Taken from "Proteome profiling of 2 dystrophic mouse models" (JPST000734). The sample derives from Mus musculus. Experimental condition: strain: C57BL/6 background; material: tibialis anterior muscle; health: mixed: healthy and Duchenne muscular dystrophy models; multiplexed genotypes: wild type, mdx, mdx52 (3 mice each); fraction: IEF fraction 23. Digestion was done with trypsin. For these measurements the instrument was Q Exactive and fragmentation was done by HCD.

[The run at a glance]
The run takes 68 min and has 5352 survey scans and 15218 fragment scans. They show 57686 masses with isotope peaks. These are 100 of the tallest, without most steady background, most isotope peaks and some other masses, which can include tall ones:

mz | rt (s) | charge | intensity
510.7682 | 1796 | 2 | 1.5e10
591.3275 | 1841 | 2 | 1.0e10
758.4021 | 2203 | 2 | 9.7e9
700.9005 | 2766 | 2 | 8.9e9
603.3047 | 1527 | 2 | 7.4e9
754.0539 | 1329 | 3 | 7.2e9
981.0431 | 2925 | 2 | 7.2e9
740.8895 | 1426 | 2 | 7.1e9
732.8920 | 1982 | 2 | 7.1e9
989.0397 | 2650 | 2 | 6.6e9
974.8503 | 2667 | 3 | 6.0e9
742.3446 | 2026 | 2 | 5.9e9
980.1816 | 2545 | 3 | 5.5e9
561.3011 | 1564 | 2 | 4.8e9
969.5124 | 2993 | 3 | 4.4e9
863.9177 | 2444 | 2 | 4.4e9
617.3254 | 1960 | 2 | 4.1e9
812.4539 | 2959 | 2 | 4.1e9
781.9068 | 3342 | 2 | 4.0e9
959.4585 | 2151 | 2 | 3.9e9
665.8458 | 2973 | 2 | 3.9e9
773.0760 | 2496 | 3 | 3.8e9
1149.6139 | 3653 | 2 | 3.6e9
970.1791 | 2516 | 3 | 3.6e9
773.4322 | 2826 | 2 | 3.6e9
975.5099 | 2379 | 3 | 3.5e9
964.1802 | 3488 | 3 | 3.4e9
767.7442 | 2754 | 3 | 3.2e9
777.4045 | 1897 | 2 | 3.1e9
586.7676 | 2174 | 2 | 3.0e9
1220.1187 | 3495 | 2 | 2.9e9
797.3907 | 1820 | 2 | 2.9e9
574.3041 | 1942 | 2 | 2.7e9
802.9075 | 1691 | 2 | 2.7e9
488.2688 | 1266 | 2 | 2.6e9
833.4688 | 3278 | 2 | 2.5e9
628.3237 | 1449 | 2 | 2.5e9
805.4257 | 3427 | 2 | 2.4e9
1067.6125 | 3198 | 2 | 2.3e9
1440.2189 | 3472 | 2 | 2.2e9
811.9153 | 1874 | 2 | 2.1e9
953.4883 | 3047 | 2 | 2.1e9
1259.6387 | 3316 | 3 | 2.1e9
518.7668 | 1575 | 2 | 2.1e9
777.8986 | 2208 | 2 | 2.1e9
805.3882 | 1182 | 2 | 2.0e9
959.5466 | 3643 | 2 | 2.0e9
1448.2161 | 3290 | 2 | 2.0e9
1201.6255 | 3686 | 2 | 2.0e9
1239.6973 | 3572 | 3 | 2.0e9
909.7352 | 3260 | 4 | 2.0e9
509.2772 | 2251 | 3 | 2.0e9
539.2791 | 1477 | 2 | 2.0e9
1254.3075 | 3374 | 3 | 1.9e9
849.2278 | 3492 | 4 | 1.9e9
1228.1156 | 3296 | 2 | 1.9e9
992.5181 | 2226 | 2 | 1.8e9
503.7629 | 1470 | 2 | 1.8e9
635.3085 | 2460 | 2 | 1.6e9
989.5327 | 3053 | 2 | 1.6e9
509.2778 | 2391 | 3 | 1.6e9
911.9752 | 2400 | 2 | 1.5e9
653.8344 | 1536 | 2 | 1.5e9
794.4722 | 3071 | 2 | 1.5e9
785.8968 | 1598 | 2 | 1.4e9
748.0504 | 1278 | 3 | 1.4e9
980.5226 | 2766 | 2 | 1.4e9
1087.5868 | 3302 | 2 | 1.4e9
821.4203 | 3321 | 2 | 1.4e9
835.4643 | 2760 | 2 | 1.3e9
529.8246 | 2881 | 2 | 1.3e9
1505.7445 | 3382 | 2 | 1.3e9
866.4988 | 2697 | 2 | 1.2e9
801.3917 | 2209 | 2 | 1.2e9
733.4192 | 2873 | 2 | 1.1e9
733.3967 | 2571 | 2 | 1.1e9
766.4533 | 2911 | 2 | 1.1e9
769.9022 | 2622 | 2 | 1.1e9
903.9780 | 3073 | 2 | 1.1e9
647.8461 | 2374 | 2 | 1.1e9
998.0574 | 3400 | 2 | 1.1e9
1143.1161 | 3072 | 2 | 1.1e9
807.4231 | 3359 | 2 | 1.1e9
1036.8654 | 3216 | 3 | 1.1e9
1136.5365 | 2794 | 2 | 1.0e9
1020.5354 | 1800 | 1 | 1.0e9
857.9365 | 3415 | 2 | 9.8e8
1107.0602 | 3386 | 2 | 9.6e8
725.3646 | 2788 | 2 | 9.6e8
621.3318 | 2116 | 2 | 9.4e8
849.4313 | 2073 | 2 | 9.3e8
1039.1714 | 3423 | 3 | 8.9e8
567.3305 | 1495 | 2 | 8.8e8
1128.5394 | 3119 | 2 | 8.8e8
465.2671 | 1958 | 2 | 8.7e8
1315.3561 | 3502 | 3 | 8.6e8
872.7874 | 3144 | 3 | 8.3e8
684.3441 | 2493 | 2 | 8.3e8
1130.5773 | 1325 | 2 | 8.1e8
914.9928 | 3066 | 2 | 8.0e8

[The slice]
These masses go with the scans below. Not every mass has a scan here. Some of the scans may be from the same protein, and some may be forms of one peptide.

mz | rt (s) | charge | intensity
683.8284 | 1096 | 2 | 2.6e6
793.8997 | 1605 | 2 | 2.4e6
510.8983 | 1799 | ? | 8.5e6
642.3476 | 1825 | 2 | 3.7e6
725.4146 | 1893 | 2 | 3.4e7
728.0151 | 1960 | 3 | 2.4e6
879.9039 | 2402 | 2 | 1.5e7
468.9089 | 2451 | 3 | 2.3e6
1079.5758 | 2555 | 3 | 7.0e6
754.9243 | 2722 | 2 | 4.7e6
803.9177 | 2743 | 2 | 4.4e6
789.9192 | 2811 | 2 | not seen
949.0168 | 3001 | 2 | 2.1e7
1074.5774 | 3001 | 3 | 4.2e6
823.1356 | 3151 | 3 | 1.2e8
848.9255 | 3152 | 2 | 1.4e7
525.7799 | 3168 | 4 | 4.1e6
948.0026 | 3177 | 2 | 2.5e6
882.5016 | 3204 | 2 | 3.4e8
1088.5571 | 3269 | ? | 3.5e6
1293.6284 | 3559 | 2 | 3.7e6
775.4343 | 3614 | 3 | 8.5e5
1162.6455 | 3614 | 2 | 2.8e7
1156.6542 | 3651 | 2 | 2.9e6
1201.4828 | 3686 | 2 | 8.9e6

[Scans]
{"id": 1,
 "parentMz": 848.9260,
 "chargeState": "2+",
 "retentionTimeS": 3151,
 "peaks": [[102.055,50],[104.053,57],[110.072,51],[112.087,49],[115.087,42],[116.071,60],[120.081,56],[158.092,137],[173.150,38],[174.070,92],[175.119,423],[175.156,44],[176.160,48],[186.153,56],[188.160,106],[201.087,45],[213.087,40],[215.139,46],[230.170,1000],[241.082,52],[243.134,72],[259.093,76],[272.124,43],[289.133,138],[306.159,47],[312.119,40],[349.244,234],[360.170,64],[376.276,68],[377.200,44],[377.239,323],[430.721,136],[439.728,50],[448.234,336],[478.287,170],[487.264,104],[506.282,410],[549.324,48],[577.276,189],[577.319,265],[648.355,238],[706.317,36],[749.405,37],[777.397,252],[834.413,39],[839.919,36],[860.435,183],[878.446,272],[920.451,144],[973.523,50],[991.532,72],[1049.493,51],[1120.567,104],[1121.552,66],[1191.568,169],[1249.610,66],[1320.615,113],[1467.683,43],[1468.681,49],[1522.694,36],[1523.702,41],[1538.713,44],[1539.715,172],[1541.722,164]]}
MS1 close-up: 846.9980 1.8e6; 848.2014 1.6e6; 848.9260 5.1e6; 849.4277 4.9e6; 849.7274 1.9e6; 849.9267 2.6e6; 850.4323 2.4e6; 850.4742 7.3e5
Peak annotations: 175.119 y1, 306.159 y2, 377.200 y3, 448.234 y4, 577.276 y5, 706.317 y6, 920.451 y8, 1049.493 y9, 1191.568 y11, 1320.615 y12, 377.239 b1, 506.282 b2, 577.319 b3, 648.355 b4, 777.397 b5, 878.446 b6, 991.532 b7, 1120.567 b8, 1249.610 b9, 158.092 y1-NH3, 289.133 y2-NH3, 360.170 y3-NH3, 860.435 b6-H2O, 973.523 b7-H2O, 349.244 a1, 478.287 a2, 549.324 a3, 749.405 a5, 839.919 parent-H2O++, 201.087 internal-EA, 215.139 internal-TL, 241.082 internal-EE-H2O, 243.134 internal-LE, 259.093 internal-EE, 272.124 internal-EAA, 102.055 immonium E, 104.053 immonium M, 112.087 immonium R-NH3, 120.081 immonium F, 230.170 intact tag
Ranking: {"[+229.1629]-FEAAETLEEAAMR": 0.99}
Protein: Kinesin light chain (Klc1, A0A5F8MPZ2)

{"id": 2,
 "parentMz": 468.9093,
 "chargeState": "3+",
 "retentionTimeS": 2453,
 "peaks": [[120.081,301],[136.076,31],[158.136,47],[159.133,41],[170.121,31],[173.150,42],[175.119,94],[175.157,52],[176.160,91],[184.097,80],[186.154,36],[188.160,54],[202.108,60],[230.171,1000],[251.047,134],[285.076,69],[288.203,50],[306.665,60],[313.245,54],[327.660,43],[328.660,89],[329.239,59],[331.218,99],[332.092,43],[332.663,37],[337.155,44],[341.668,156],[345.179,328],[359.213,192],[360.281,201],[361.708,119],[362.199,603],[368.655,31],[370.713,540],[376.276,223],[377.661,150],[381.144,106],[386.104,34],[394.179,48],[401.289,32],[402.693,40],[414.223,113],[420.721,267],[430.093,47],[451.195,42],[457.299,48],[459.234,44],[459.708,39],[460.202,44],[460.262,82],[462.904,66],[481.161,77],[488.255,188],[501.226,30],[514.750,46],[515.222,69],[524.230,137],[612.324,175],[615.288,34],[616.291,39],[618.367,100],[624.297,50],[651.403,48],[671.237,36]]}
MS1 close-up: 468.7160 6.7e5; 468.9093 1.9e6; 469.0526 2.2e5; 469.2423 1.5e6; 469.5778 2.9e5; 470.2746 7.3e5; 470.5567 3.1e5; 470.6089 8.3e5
Peak annotations: 376.276 y1, 651.403 y3, 402.693 y4++, 459.234 y5++, 359.213 b1, 488.255 b2, 394.179 y4-NH3++, 514.750 y6-H2O++, 331.218 a1, 460.262 a2, 462.904 parent-H2O+++, 120.081 immonium F, 230.171 intact tag
Ranking: {"[+229.1629]-EELDFQK[+229.1629] plus a calcium ion in place of two protons (+37.947 Da), site not determined": 0.70}
Protein: Prelamin-A/C (Lmna, P48678), if the peptide is right

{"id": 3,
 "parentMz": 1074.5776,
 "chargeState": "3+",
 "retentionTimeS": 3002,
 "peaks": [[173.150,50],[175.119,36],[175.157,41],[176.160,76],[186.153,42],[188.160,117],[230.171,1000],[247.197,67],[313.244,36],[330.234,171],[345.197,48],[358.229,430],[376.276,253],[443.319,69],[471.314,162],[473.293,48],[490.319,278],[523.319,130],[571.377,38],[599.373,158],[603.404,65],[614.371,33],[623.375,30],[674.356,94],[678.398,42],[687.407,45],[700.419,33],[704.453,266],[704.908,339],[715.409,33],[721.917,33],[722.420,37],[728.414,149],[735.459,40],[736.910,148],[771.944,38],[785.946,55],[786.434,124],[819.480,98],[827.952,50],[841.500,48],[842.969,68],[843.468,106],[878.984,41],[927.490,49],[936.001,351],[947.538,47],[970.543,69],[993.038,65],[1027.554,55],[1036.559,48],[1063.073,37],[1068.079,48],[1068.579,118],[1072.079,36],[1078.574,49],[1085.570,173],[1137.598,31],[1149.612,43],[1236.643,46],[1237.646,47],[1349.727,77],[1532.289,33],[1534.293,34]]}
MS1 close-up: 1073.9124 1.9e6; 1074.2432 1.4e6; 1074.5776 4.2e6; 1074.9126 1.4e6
Peak annotations: 376.276 y1, 490.319 y2, 603.404 y3, 704.453 y4, 819.480 y5, 947.538 y6, 1078.574 y7, 1149.612 y8, 1236.643 y9, 1349.727 y10, 1068.079 y15++, 358.229 b1, 471.314 b2, 599.373 b3, 728.414 b4, 841.500 b5, 970.543 b6, 1085.570 b7, 721.917 b8++, 785.946 b9++, 842.969 b10++, 936.001 b12++, 473.293 y2-NH3, 1237.646 y18-H2O++, 927.490 b12-NH3++, 1027.554 b14-NH3++, 1063.073 b15-NH3++, 330.234 a1, 443.319 a2, 571.377 a3, 700.419 a4, 230.171 intact tag, 722.420 b8++ iso1, 843.468 b10++ iso1, 1068.579 y15++ iso1
Ranking: {"[+229.1629]-QLQELEDK[+229.1629]QNADISAMQDTINK[+229.1629] isolated at M+2": 0.85, "[+229.1629]-QLQELEDK[+229.1629]QN[+0.9840]ADISAMQDTINK[+229.1629] isolated at M+1": 0.15}
A deamidated peptide is hard to tell from a heavier isotope of the unmodified one.
Protein: Neurofilament light polypeptide (Nefl, P08551)

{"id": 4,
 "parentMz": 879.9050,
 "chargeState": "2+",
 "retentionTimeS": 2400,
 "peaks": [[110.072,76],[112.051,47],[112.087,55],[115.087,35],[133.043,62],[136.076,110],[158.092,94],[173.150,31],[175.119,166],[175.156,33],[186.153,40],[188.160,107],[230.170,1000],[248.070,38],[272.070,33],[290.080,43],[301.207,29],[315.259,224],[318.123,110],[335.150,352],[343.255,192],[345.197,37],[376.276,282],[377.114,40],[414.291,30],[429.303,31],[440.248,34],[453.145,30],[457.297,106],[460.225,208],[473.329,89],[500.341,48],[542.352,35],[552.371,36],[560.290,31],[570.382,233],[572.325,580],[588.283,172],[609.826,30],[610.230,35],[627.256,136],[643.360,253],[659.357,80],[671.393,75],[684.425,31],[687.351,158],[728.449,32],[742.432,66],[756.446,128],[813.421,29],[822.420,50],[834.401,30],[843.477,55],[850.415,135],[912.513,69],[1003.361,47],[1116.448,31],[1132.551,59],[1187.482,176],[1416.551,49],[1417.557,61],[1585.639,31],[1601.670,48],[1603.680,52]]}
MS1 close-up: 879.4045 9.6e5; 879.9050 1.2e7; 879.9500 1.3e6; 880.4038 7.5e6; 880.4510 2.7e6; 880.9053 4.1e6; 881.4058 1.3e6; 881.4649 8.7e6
Peak annotations: 175.119 y1, 335.150 y2, 627.256 y4, 1003.361 y7, 1116.448 y8, 1187.482 y9, 1416.551 y11, 343.255 b1, 457.297 b2, 572.325 b3, 643.360 b4, 756.446 b5, 843.477 b6, 1132.551 b8, 158.092 y1-NH3, 318.123 y2-NH3, 610.230 y4-NH3, 315.259 a1, 429.303 a2, 728.449 a5, 248.070 internal-SC[+57.0215], 272.070 internal-C[+57.0215]E-H2O, 290.080 internal-C[+57.0215]E, 377.114 internal-SC[+57.0215]E, 453.145 internal-C[+57.0215]EY, 112.087 immonium R-NH3, 133.043 immonium C(cam), 136.076 immonium Y, 230.170 intact tag, 1417.557 y11 iso1
Ranking: {"[+229.1629]-INDALSC[+57.0215]EYEC[+57.0215]R": 0.99}
Protein: Protein FAM98B (Fam98b, Q80VD1)

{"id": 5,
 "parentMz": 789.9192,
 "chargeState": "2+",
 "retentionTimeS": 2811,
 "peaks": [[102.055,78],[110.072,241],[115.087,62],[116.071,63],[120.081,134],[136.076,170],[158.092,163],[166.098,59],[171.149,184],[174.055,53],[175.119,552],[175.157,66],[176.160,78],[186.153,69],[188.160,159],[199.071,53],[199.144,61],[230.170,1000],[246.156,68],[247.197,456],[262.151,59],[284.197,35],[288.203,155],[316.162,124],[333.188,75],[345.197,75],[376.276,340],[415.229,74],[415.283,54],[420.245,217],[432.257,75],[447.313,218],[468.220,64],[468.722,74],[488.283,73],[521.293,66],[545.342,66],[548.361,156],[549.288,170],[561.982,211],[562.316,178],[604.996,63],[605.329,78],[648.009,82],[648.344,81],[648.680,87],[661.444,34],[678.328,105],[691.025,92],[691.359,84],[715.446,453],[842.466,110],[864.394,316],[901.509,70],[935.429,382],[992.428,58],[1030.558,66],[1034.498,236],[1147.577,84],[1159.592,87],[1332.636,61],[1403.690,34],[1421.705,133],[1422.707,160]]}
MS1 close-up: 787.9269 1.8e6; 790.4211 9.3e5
Peak annotations: 175.119 y1, 246.156 y2, 333.188 y3, 432.257 y4, 545.342 y5, 715.446 y7, 901.509 y9, 1030.558 y10, 1159.592 y11, 420.245 b1, 549.288 b2, 678.328 b3, 864.394 b5, 935.429 b6, 1034.498 b7, 1147.577 b8, 158.092 y1-NH3, 316.162 y3-NH3, 415.229 y4-NH3, 521.293 a2, 284.197 internal-AVI, 102.055 immonium E, 230.170 intact tag
Ranking: {"[+229.1629]-W[+3.9949]EEADAVIVSAR": 0.90}
Protein: Ceramide synthase (Tlcd3b, Q7TNV1)

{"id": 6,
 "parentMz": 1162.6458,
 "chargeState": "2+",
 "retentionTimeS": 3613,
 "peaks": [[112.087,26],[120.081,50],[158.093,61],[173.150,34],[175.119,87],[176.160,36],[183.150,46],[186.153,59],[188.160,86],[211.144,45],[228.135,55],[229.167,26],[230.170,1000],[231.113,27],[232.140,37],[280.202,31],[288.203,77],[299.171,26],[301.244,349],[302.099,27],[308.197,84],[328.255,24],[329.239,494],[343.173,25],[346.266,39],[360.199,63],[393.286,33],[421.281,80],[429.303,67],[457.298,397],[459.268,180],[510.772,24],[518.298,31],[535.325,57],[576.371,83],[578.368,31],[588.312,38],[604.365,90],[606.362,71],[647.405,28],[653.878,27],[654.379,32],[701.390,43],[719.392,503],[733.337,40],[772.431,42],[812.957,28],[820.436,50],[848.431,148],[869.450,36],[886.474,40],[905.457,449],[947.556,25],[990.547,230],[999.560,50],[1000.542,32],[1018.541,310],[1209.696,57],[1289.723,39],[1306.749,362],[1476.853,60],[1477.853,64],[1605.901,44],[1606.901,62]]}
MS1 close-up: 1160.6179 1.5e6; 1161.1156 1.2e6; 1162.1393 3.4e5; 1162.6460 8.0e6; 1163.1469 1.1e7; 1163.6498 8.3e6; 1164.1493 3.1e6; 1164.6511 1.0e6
Peak annotations: 175.119 y1, 232.140 y2, 360.199 y3, 459.268 y4, 588.312 y5, 701.390 y6, 772.431 y7, 886.474 y8, 999.560 y9, 1209.696 y11, 1306.749 y12, 653.878 y12++, 1476.853 y14, 1605.901 y15, 329.239 b1, 457.298 b2, 604.365 b3, 719.392 b4, 848.431 b5, 905.457 b6, 1018.541 b7, 158.093 y1-NH3, 343.173 y3-NH3, 869.450 y8-NH3, 1289.723 y12-NH3, 301.244 a1, 429.303 a2, 576.371 a3, 820.436 a5, 990.547 a7, 183.150 internal-LP-CO, 211.144 internal-LP, 228.135 internal-LN, 299.171 internal-LNA, 302.099 internal-DEG, 308.197 internal-LPP, 421.281 internal-LPPI, 535.325 internal-PPILN, 606.362 internal-PPILNA, 112.087 immonium R-NH3, 120.081 immonium F, 230.170 intact tag, 654.379 y12++ iso1, 1477.853 y14 iso1, 1606.901 y15 iso1
Ranking: {"[+229.1629]-VQFDEGLPPILNALEVQGR": 0.99}
Protein: ATP synthase F(1) complex catalytic subunit beta, mitochondrial (Atp5f1b, P56480)

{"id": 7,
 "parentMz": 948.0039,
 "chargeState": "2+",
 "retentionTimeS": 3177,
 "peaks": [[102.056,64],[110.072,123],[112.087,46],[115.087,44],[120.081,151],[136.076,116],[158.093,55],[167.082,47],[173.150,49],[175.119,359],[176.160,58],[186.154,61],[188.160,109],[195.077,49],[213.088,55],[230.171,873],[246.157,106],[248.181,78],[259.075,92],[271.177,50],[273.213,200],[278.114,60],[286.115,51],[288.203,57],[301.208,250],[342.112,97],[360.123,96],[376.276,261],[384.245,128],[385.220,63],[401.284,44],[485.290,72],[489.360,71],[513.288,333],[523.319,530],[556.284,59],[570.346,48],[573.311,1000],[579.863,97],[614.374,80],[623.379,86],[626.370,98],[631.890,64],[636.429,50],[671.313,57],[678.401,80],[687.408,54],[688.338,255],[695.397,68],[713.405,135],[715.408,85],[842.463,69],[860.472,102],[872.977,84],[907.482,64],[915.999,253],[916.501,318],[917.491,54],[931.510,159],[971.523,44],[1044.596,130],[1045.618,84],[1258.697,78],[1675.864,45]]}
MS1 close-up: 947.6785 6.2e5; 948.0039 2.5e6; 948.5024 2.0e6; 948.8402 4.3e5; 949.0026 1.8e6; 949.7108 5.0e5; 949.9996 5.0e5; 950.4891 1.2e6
Peak annotations: 175.119 y1, 288.203 y2, 573.311 y5, 688.338 y6, 971.523 y9, 301.208 b1, 158.093 y1-NH3, 271.177 y2-NH3, 385.220 y3-NH3, 556.284 y5-NH3, 671.313 y6-NH3, 384.245 b2-CH4SO, 513.288 b3-CH4SO, 626.370 b4-CH4SO, 713.405 b5-CH4SO, 860.472 b6-CH4SO, 931.510 b7-CH4SO, 1044.596 b8-CH4SO, 1258.697 b10-CH4SO, 273.213 a1, 915.999 parent-CH4SO++, 286.115 internal-GNN, 102.056 immonium E, 112.087 immonium R-NH3, 120.081 immonium F, 230.171 intact tag, 916.501 parent-CH4SO++ iso1
Ranking: {"[+229.1629]-AM[+15.9949]ELSFALVN[+0.9840]GNNIR": 0.65}
Protein: AP-1 complex subunit gamma-1 (Ap1g1, P22892), if the peptide is right

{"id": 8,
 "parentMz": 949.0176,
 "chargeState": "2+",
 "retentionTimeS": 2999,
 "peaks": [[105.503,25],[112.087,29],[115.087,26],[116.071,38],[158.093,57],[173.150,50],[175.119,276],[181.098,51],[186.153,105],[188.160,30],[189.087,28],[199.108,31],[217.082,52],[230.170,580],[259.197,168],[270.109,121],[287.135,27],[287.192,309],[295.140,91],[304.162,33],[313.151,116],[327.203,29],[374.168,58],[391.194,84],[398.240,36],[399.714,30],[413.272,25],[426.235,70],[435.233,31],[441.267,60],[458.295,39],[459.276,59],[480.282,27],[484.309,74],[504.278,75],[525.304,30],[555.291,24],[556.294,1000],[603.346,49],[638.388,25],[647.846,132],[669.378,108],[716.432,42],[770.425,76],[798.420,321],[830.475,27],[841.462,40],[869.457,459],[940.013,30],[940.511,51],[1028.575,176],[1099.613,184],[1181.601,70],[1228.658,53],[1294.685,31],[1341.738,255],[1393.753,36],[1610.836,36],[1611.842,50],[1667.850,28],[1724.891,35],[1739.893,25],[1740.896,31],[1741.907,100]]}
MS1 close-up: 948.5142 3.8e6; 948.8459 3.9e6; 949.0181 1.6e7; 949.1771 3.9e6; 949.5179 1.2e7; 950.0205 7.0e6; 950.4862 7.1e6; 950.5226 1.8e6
Peak annotations: 175.119 y1, 304.162 y2, 391.194 y3, 504.278 y4, 603.346 y5, 716.432 y6, 830.475 y7, 1028.575 y9, 1099.613 y10, 1228.658 y11, 1341.738 y12, 1610.836 y15, 287.192 b1, 441.267 b3, 556.294 b4, 669.378 b5, 798.420 b6, 869.457 b7, 1181.601 b10, 1294.685 b11, 1393.753 b12, 158.093 y1-NH3, 287.135 y2-NH3, 374.168 y3-NH3, 259.197 a1, 413.272 a3, 770.425 a6, 841.462 a7, 940.013 parent-H2O++, 940.511 parent-NH3++, 181.098 internal-PT-H2O, 189.087 internal-SE-CO, 199.108 internal-PT, 217.082 internal-SE, 270.109 internal-PGD, 295.140 internal-PTN-H2O, 313.151 internal-PTN, 327.203 internal-NLV, 426.235 internal-PTNL, 525.304 internal-PTNLV, 638.388 internal-PTNLVI, 112.087 immonium R-NH3, 230.170 intact tag, 1611.842 y15 iso1
Ranking: {"[+229.1629]-GPGDLEAPTNLVISER": 0.99}
Protein: Collagen alpha-1(XII) chain (Col12a1, Q60847)

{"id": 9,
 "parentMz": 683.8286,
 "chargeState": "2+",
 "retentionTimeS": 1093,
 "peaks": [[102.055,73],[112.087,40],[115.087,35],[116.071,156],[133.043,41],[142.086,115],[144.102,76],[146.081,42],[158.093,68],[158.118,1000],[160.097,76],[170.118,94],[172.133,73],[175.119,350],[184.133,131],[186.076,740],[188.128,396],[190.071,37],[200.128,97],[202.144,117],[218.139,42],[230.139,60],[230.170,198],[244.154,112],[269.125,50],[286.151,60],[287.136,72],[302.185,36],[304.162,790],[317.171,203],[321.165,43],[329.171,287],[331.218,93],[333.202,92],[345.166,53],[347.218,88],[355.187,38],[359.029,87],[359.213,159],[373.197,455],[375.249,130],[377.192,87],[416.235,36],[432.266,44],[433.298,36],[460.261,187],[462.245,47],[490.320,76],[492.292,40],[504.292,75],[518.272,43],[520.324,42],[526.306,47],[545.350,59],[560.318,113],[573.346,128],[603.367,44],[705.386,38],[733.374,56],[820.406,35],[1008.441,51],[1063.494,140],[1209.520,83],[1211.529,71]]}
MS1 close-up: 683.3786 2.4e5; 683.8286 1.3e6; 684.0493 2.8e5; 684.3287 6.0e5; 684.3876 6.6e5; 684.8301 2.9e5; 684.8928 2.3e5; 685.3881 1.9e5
Peak annotations: 175.119 y1, 304.162 y2, 1008.441 y8, 359.213 b1, 460.261 b2, 573.346 b3, 733.374 b4, 820.406 b5, 1063.494 b7, 158.093 y1-NH3, 286.151 y2-H2O, 287.136 y2-NH3, 331.218 a1, 432.266 a2, 545.350 a3, 705.386 a4, 102.055 immonium E, 112.087 immonium R-NH3, 133.043 immonium C(cam), 230.170 intact tag
Ranking: {"[+229.1629]-ETIC[+57.0215]SQDER": 0.99}
Protein: Coronin-1C (Coro1c, Q9WUM4)

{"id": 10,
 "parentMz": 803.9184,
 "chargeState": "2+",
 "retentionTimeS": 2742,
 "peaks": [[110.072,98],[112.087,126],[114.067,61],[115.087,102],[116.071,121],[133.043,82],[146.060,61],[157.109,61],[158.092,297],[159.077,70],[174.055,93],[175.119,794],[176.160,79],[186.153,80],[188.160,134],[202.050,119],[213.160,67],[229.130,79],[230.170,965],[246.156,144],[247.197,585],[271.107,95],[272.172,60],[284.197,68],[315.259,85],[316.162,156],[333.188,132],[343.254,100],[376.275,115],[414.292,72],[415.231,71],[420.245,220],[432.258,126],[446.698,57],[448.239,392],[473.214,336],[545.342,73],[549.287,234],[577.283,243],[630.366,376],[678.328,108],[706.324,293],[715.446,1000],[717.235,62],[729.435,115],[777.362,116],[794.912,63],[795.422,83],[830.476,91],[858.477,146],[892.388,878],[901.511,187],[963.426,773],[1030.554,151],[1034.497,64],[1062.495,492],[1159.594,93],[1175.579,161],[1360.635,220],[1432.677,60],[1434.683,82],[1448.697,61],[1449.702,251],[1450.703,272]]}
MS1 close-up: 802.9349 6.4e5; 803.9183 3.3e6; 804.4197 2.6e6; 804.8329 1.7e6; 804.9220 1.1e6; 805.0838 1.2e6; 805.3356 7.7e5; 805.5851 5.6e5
Against scan 5, this peptide measures about 28.00 Da heavier. Recurring here: that scan's y2, y3, y4, y5, y7, y9, y10 and y11. Moved by the same mass: that scan's b1 to 448.239, b2 to 577.283, b3 to 706.324, b5 to 892.388, b6 to 963.426.
Peak annotations: 175.119 y1, 246.156 y2, 333.188 y3, 432.258 y4, 545.342 y5, 715.446 y7, 830.476 y8, 901.511 y9, 1030.554 y10, 1159.594 y11, 448.239 b1, 577.283 b2, 706.324 b3, 777.362 b4, 892.388 b5, 963.426 b6, 1062.495 b7, 1175.579 b8, 157.109 y1-H2O, 158.092 y1-NH3, 229.130 y2-NH3, 316.162 y3-NH3, 415.231 y4-NH3, 420.245 a1, 549.287 a2, 678.328 a3, 1034.497 a7, 794.912 parent-H2O++, 159.077 internal-SA, 213.160 internal-VI, 284.197 internal-AVI, 112.087 immonium R-NH3, 230.170 intact tag
Ranking: {"[+229.1629]-W[+31.9898]EEADAVIVSAR": 0.90}
Protein: Ceramide synthase (Tlcd3b, Q7TNV1)

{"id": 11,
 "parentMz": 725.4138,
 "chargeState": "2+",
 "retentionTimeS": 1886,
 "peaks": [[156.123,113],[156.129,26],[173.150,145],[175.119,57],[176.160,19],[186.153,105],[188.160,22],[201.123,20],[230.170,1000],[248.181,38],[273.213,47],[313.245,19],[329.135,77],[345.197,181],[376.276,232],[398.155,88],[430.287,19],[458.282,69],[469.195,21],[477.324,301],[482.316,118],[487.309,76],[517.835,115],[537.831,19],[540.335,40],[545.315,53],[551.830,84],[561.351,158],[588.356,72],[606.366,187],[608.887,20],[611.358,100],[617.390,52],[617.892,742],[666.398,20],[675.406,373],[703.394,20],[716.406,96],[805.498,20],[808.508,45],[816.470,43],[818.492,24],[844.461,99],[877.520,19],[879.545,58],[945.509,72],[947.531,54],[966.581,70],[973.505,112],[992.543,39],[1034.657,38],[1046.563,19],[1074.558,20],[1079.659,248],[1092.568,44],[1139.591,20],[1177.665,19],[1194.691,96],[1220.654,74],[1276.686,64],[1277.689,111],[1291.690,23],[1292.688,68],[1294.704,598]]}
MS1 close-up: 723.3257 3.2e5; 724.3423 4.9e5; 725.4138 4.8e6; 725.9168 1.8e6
Peak annotations: 376.276 y1, 477.324 y2, 606.366 y3, 992.543 y6, 345.197 b1, 458.282 b2, 545.315 b3, 844.461 b5, 973.505 b6, 1074.558 b7, 588.356 y3-H2O, 816.470 y4-H2O, 430.287 a2, 945.509 a6, 1046.563 a7, 716.406 parent-H2O++, 230.170 intact tag
Ranking: {"[+229.1629]-DLSAK[+100.0160]ETK[+229.1629]": 0.90}
Protein: Parvalbumin alpha (Pvalb, P32848)

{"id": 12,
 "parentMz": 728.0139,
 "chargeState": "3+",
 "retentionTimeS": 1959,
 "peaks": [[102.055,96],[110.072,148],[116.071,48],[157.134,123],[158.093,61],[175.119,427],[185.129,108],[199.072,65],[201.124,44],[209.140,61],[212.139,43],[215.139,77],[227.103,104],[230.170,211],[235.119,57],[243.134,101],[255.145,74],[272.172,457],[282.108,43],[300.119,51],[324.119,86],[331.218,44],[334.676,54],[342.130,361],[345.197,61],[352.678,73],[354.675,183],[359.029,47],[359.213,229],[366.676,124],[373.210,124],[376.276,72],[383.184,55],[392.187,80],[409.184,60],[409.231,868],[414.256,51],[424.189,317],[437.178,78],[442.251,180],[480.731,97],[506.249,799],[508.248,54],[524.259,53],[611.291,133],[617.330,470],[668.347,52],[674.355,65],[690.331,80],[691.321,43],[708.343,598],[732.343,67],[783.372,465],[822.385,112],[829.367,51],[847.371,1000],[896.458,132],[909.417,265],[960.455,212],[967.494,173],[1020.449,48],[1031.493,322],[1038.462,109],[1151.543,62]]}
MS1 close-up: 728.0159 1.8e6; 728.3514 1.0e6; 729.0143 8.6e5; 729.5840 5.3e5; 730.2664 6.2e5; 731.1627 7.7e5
Peak annotations: 175.119 y1, 272.172 y2, 409.231 y3, 524.259 y4, 611.291 y5, 708.343 y6, 354.675 y6++, 822.385 y7, 909.417 y8, 1038.462 y9, 1151.543 y10, 359.213 b1, 506.249 b2, 732.343 b4, 847.371 b5, 960.455 b6, 1031.493 b7, 158.093 y1-NH3, 255.145 y2-NH3, 690.331 y6-H2O, 691.321 y6-NH3, 1020.449 y9-H2O, 442.251 b2-CH4SO, 668.347 b4-CH4SO, 783.372 b5-CH4SO, 829.367 b5-H2O, 896.458 b6-CH4SO, 967.494 b7-CH4SO, 331.218 a1, 157.134 internal-LA-CO, 185.129 internal-LA, 215.139 internal-LE-CO, 227.103 internal-PE, 235.119 internal-HP, 243.134 internal-LE, 282.108 internal-PSD-H2O, 300.119 internal-PSD, 324.119 internal-PED-H2O, 342.130 internal-PED, 437.178 internal-PSDH, 102.055 immonium E, 110.072 immonium H, 230.170 intact tag
Ranking: {"[+229.1629]-EM[+15.9949]PEDLALESNPSDHPR": 0.99}
Protein: Cyclin-Y-like protein 1 (Ccnyl1, D3YUJ3)

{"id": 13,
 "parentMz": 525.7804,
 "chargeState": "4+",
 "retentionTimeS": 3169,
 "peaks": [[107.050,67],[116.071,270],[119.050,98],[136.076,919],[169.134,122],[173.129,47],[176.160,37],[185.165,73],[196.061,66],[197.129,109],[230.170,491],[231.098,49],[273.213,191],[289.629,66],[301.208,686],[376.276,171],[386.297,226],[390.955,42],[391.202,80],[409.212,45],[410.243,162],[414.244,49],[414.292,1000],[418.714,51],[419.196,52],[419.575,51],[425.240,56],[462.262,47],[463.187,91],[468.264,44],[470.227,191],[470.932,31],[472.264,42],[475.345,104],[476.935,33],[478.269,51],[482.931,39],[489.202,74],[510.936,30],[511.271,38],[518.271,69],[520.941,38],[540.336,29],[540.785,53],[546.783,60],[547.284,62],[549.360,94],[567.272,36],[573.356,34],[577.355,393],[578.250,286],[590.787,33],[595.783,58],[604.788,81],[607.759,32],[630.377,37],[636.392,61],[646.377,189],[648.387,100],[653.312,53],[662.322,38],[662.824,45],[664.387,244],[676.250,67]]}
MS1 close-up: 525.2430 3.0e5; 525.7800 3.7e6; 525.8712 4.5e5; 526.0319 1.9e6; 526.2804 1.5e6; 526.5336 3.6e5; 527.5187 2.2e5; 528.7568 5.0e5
Peak annotations: 116.071 y1, 578.250 y5, 662.322 y10++, 301.208 b1, 414.292 b2, 577.355 b3, 664.387 b4, 463.187 y4-H2O, 653.312 y10-H2O++, 646.377 b4-H2O, 273.213 a1, 386.297 a2, 549.360 a3, 636.392 a4, 169.134 internal-PV-CO, 197.129 internal-PV, 425.240 internal-DPVL, 136.076 immonium Y, 230.170 intact tag, 662.824 y10++ iso1
Ranking: {"[+229.1629]-ALYSLGSK[+229.1629]EDPVLDP, carrying a calcium ion in place of two protons (+37.947 Da) at an undetermined site": 0.90}
Protein: ADP-ribosylhydrolase ARH1 (Adprh, P54923)

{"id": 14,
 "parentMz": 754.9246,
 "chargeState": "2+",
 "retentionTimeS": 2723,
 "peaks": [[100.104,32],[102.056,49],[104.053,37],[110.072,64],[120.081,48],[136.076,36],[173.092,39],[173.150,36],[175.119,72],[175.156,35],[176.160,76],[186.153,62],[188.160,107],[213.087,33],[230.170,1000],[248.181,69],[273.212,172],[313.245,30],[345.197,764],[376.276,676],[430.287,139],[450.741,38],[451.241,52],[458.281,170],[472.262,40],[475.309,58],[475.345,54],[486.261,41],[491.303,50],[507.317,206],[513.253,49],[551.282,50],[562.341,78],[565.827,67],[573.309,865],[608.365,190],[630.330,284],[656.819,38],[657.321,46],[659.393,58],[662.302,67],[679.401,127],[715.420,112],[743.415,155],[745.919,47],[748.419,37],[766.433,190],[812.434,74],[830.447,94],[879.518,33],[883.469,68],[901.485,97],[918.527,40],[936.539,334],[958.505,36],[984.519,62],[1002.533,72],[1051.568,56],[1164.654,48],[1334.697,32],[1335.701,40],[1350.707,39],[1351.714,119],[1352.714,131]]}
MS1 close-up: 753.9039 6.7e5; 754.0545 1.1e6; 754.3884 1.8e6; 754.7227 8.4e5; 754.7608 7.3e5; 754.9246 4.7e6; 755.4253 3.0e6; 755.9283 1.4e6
Peak annotations: 376.276 y1, 507.317 y2, 608.365 y3, 679.401 y4, 766.433 y5, 879.518 y6, 936.539 y7, 1051.568 y8, 1164.654 y9, 345.197 b1, 458.281 b2, 573.309 b3, 630.330 b4, 743.415 b5, 830.447 b6, 901.485 b7, 1002.533 b8, 748.419 y5-H2O, 918.527 y7-H2O, 812.434 b6-H2O, 883.469 b7-H2O, 984.519 b8-H2O, 430.287 a2, 715.420 a5, 745.919 parent-H2O++, 173.092 internal-AT, 104.053 immonium M, 230.170 intact tag
Ranking: {"[+229.1629]-DIDGLSATMK[+229.1629]": 0.99}
Protein: Mitochondrial potassium channel (Ccdc51, Q3URS9)

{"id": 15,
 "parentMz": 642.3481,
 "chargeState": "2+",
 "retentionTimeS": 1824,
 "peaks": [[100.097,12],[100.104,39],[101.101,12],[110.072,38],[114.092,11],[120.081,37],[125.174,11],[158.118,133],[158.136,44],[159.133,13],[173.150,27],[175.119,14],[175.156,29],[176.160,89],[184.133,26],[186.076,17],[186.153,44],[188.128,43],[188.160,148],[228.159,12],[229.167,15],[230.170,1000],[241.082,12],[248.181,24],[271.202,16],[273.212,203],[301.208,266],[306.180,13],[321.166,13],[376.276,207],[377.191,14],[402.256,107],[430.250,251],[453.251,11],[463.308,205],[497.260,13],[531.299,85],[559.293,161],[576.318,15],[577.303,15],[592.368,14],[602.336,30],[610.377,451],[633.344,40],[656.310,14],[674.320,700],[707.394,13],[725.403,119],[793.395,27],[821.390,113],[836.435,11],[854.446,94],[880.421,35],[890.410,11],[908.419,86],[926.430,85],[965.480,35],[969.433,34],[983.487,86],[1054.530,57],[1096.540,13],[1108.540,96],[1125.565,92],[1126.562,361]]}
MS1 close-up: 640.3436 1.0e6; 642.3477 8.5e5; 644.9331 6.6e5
Peak annotations: 376.276 y1, 463.308 y2, 610.377 y3, 725.403 y4, 854.446 y5, 983.487 y6, 301.208 b1, 430.250 b2, 559.293 b3, 674.320 b4, 821.390 b5, 908.419 b6, 592.368 y3-H2O, 707.394 y4-H2O, 836.435 y5-H2O, 965.480 y6-H2O, 656.310 b4-H2O, 890.410 b6-H2O, 273.212 a1, 402.256 a2, 531.299 a3, 793.395 a5, 880.421 a6, 633.344 parent-H2O++, 120.081 immonium F, 230.170 intact tag
Ranking: {"[+229.1629]-AEEDFSK[+229.1629]": 0.99}
Protein: Bridging integrator 2 (Bin2, D3Z6Q9)

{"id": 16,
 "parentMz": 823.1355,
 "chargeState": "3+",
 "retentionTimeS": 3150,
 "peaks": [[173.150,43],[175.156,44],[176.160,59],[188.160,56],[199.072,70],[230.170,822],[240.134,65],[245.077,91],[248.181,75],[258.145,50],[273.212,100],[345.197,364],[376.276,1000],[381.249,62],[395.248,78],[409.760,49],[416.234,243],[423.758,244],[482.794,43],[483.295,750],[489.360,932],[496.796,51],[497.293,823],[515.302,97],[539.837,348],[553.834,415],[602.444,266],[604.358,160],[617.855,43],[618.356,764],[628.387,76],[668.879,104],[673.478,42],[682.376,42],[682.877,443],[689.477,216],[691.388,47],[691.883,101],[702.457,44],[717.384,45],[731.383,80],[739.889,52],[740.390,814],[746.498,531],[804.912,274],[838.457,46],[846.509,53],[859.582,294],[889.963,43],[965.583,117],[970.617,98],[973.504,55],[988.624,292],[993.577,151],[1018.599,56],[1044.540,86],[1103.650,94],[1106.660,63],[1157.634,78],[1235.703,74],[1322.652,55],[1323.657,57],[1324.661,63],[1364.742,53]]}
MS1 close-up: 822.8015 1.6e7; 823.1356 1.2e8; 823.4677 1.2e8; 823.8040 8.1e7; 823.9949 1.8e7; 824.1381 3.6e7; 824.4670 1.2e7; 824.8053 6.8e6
Peak annotations: 376.276 y1, 489.360 y2, 602.444 y3, 689.477 y4, 746.498 y5, 859.582 y6, 988.624 y7, 1103.650 y8, 345.197 b1, 702.457 b2, 395.248 b3++, 846.509 b4, 423.758 b4++, 993.577 b5, 497.293 b5++, 1106.660 b6, 553.834 b6++, 1235.703 b7, 618.356 b7++, 1364.742 b8, 682.877 b8++, 740.390 b9++, 804.912 b10++, 889.963 b12++, 970.617 y7-H2O, 731.383 b9-H2O++, 965.583 a5, 240.134 internal-LGS-H2O, 245.077 internal-ED, 258.145 internal-LGS, 230.170 intact tag
Ranking: {"[+229.1629]-DK[+229.1629]SGFIEEDELGSILK[+229.1629]": 0.99}
Protein: Parvalbumin alpha (Pvalb, P32848)

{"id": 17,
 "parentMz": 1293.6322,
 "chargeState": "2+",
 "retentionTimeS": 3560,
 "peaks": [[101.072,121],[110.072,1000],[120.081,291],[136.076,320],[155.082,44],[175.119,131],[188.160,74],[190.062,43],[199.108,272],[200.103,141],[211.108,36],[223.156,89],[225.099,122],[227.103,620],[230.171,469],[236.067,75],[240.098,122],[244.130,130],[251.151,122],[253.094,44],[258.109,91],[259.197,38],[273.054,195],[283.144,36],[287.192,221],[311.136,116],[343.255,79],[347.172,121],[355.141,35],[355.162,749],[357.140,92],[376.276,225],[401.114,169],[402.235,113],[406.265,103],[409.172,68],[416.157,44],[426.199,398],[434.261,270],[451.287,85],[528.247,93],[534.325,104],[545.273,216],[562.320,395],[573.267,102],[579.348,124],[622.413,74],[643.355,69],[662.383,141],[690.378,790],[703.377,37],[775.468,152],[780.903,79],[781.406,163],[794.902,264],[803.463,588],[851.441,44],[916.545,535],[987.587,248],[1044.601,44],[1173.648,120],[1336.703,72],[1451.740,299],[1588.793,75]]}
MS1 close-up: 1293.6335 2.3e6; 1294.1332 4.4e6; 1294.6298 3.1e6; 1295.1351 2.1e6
Peak annotations: 287.192 b1, 434.261 b2, 562.320 b3, 690.378 b4, 803.463 b5, 916.545 b6, 987.587 b7, 1044.601 b8, 1173.648 b9, 1336.703 b10, 1451.740 b11, 1588.793 b12, 794.902 b12++, 851.441 b13++, 259.197 a1, 406.265 a2, 534.325 a3, 662.383 a4, 775.468 a5, 199.108 internal-PE-CO, 200.103 internal-QA, 223.156 internal-HL-CO, 225.099 internal-DH-CO, 227.103 internal-PE, 240.098 internal-EQ-H2O, 251.151 internal-HL, 253.094 internal-DH, 258.109 internal-EQ, 347.172 internal-QAF, 355.162 internal-PEQ, 416.157 internal-YDH, 426.199 internal-PEQA, 573.267 internal-PEQAF, 101.072 immonium Q, 110.072 immonium H, 120.081 immonium F, 136.076 immonium Y, 230.171 intact tag
Ranking: {"[+229.1629]-GFQQILAGEYDHLPEQAFYM": 0.99}
Protein: ATP synthase F(1) complex catalytic subunit beta, mitochondrial (Atp5f1b, P56480)

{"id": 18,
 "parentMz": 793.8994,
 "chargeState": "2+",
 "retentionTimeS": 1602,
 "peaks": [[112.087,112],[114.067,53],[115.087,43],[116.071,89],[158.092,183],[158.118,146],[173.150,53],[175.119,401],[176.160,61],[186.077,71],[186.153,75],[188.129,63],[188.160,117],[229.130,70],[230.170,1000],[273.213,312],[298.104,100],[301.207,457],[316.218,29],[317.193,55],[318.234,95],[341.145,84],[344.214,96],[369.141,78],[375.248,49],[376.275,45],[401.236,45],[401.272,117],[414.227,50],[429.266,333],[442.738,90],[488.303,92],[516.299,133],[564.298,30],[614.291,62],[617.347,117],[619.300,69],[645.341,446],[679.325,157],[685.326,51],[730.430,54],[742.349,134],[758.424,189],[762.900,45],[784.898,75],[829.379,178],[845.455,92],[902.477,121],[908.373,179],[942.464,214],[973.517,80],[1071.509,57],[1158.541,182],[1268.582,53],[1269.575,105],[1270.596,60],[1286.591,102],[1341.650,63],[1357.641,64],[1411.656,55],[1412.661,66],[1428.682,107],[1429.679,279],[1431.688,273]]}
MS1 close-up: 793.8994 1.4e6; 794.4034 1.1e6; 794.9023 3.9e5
Peak annotations: 175.119 y1, 317.193 y3, 614.291 y6, 685.326 y7, 742.349 y8, 829.379 y9, 942.464 y10, 1071.509 y11, 1158.541 y12, 1286.591 y13, 301.207 b1, 429.266 b2, 516.299 b3, 645.341 b4, 758.424 b5, 845.455 b6, 902.477 b7, 973.517 b8, 1341.650 b12, 158.092 y1-NH3, 229.130 y2-NH3, 1268.582 y13-H2O, 1269.575 y13-NH3, 273.213 a1, 401.272 a2, 488.303 a3, 617.347 a4, 730.430 a5, 784.898 parent-H2O++, 298.104 internal-AD[-18.0106]E, 369.141 internal-AAD[-18.0106]E, 112.087 immonium R-NH3, 230.170 intact tag
Ranking: {"[+229.1629]-AQSELSGAAD[-18.0106]EAAR": 0.75, "[+229.1629]-AQSELSGAADE[-18.0106]AAR": 0.10}
The site of the modification is ambiguous.
Protein: ATP synthase F(1) complex subunit delta, mitochondrial (Atp5f1d, Q9D3D9)

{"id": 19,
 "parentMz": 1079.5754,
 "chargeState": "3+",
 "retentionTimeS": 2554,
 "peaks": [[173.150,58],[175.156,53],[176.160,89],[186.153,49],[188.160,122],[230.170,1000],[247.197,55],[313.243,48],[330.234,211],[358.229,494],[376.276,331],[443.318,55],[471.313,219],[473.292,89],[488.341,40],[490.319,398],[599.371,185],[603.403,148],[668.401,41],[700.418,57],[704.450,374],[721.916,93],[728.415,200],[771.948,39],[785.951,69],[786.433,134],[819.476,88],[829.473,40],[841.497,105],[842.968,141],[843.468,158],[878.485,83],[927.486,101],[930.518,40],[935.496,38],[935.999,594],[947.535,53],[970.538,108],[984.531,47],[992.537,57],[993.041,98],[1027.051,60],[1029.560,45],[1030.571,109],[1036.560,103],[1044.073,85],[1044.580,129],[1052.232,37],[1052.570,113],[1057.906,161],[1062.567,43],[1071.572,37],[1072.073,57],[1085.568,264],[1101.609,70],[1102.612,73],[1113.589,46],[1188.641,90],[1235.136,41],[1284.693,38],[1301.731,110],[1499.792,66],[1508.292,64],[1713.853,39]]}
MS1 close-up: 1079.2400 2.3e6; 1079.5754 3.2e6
Peak annotations: 376.276 y1, 490.319 y2, 603.403 y3, 704.450 y4, 819.476 y5, 947.535 y6, 358.229 b1, 471.313 b2, 599.371 b3, 728.415 b4, 841.497 b5, 970.538 b6, 1085.568 b7, 721.916 b8++, 785.951 b9++, 842.968 b10++, 878.485 b11++, 935.999 b12++, 992.537 b13++, 1071.572 b15++, 473.292 y2-NH3, 930.518 y6-NH3, 1030.571 y7-CH4SO, 1101.609 y8-CH4SO, 1188.641 y9-CH4SO, 1301.731 y10-CH4SO, 927.486 b12-NH3++, 1027.051 b14-H2O++, 1062.567 b15-H2O++, 330.234 a1, 443.318 a2, 700.418 a4, 1057.906 parent-CH4SO+++, 230.170 intact tag, 843.468 b10++ iso1, 993.041 b13++ iso1, 1072.073 b15++ iso1, 1102.612 y8-CH4SO iso1
Ranking: {"[+229.1629]-QLQELEDK[+229.1629]QNADISAM[+15.9949]QDTINK[+229.1629] isolated at M+1": 0.99}
Protein: Neurofilament light polypeptide (Nefl, P08551)

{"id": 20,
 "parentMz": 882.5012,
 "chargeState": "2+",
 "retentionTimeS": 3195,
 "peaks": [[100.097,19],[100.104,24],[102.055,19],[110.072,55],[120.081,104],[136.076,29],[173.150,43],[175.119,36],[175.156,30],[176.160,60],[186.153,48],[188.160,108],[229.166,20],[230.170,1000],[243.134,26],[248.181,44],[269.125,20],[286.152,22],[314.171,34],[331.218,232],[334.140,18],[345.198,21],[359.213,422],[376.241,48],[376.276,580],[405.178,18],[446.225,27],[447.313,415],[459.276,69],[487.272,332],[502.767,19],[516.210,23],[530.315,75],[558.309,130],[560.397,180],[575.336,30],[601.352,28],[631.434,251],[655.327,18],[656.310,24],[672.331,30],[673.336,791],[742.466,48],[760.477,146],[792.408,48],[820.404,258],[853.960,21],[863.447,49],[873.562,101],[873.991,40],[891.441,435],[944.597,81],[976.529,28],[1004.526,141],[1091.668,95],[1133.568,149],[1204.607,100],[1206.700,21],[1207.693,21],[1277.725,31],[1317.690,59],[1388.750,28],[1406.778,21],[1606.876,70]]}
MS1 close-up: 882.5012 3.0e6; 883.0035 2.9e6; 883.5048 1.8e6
Peak annotations: 376.276 y1, 447.313 y2, 560.397 y3, 631.434 y4, 760.477 y5, 873.562 y6, 944.597 y7, 1091.668 y8, 1206.700 y9, 1277.725 y10, 359.213 b1, 487.272 b2, 558.309 b3, 673.336 b4, 820.404 b5, 891.441 b6, 1004.526 b7, 1133.568 b8, 1204.607 b9, 1317.690 b10, 742.466 y5-H2O, 655.327 b4-H2O, 656.310 b4-NH3, 331.218 a1, 459.276 a2, 530.315 a3, 792.408 a5, 863.447 a6, 976.529 a7, 873.991 parent-NH3++, 243.134 internal-IE, 314.171 internal-AIE, 334.140 internal-ADF, 405.178 internal-ADFA, 102.055 immonium E, 120.081 immonium F, 230.170 intact tag, 1207.693 y9 iso1
Ranking: {"[+229.1629]-EQADFAIEALAK[+229.1629]": 0.75, "[+229.1629]-EQADFALEALAK[+229.1629]": 0.25}
The I/L forms fit the peaks equally well.
Protein: Myosin-9 (Myh9, Q8VDD5) (or a close relative)

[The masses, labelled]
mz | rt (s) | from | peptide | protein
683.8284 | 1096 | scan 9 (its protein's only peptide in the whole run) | [+229.1629]-ETIC[+57.0215]SQDER | Coro1c (rests on one peptide)
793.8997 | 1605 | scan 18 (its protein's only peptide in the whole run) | [+229.1629]-AQSELSGAAD[-18.0106]EAAR (site uncertain) | Atp5f1d (rests on one peptide)
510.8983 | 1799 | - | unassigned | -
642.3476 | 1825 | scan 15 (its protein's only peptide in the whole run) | [+229.1629]-AEEDFSK[+229.1629] | Bin2 (rests on one peptide)
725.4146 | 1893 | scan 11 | [+229.1629]-DLSAK[+100.0160]ETK[+229.1629] | Pvalb
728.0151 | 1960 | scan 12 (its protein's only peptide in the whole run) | [+229.1629]-EM[+15.9949]PEDLALESNPSDHPR | Ccnyl1 (rests on one peptide)
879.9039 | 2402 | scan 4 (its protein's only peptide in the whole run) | [+229.1629]-INDALSC[+57.0215]EYEC[+57.0215]R | Fam98b (rests on one peptide)
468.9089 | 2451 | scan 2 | [+229.1629]-EELDFQK[+229.1629] + a calcium ion in place of two protons (+37.947 Da) (site open) (uncertain) | Lmna, if the peptide is right
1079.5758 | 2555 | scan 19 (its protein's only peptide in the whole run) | [+229.1629]-QLQELEDK[+229.1629]QNADISAM[+15.9949]QDTINK[+229.1629] isolated at M+1 | Nefl (rests on one peptide)
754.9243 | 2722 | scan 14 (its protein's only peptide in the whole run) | [+229.1629]-DIDGLSATMK[+229.1629] | Ccdc51 (rests on one peptide)
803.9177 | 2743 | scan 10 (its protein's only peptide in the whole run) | [+229.1629]-W[+31.9898]EEADAVIVSAR | Tlcd3b (rests on one peptide)
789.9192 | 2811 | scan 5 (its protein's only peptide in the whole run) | [+229.1629]-W[+3.9949]EEADAVIVSAR | Tlcd3b (rests on one peptide)
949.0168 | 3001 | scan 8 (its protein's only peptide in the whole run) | [+229.1629]-GPGDLEAPTNLVISER | Col12a1 (rests on one peptide)
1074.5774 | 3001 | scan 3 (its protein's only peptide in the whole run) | [+229.1629]-QLQELEDK[+229.1629]QNADISAMQDTINK[+229.1629] isolated at M+2 | Nefl (rests on one peptide)
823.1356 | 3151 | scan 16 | [+229.1629]-DK[+229.1629]SGFIEEDELGSILK[+229.1629] | Pvalb
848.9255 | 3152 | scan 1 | [+229.1629]-FEAAETLEEAAMR | Klc1
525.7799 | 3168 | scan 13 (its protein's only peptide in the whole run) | [+229.1629]-ALYSLGSK[+229.1629]EDPVLDP and a calcium ion in place of two protons (+37.947 Da), position not fixed by the fragments | Adprh (rests on one peptide)
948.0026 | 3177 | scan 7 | [+229.1629]-AM[+15.9949]ELSFALVN[+0.9840]GNNIR (uncertain) | Ap1g1, if the peptide is right
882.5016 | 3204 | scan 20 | [+229.1629]-EQADFAIEALAK[+229.1629] (I or L uncertain) | Myh9 (or a close relative)
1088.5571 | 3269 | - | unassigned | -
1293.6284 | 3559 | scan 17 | [+229.1629]-GFQQILAGEYDHLPEQAFYM | Atp5f1b
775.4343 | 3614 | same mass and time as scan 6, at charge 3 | [+229.1629]-VQFDEGLPPILNALEVQGR | Atp5f1b
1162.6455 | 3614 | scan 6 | [+229.1629]-VQFDEGLPPILNALEVQGR | Atp5f1b
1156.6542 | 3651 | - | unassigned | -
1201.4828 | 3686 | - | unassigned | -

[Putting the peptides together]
- Scans 6 and 17: 2 peptides of ATP synthase F(1) complex catalytic subunit beta, mitochondrial (Atp5f1b, P56480). These scans cover residues 73-91 and 490-509 of its 529 residues.
- Scans 11 and 16: 2 peptides of Parvalbumin alpha (Pvalb, P32848). These scans cover residues 54-69 and 77-84 of its 110 residues.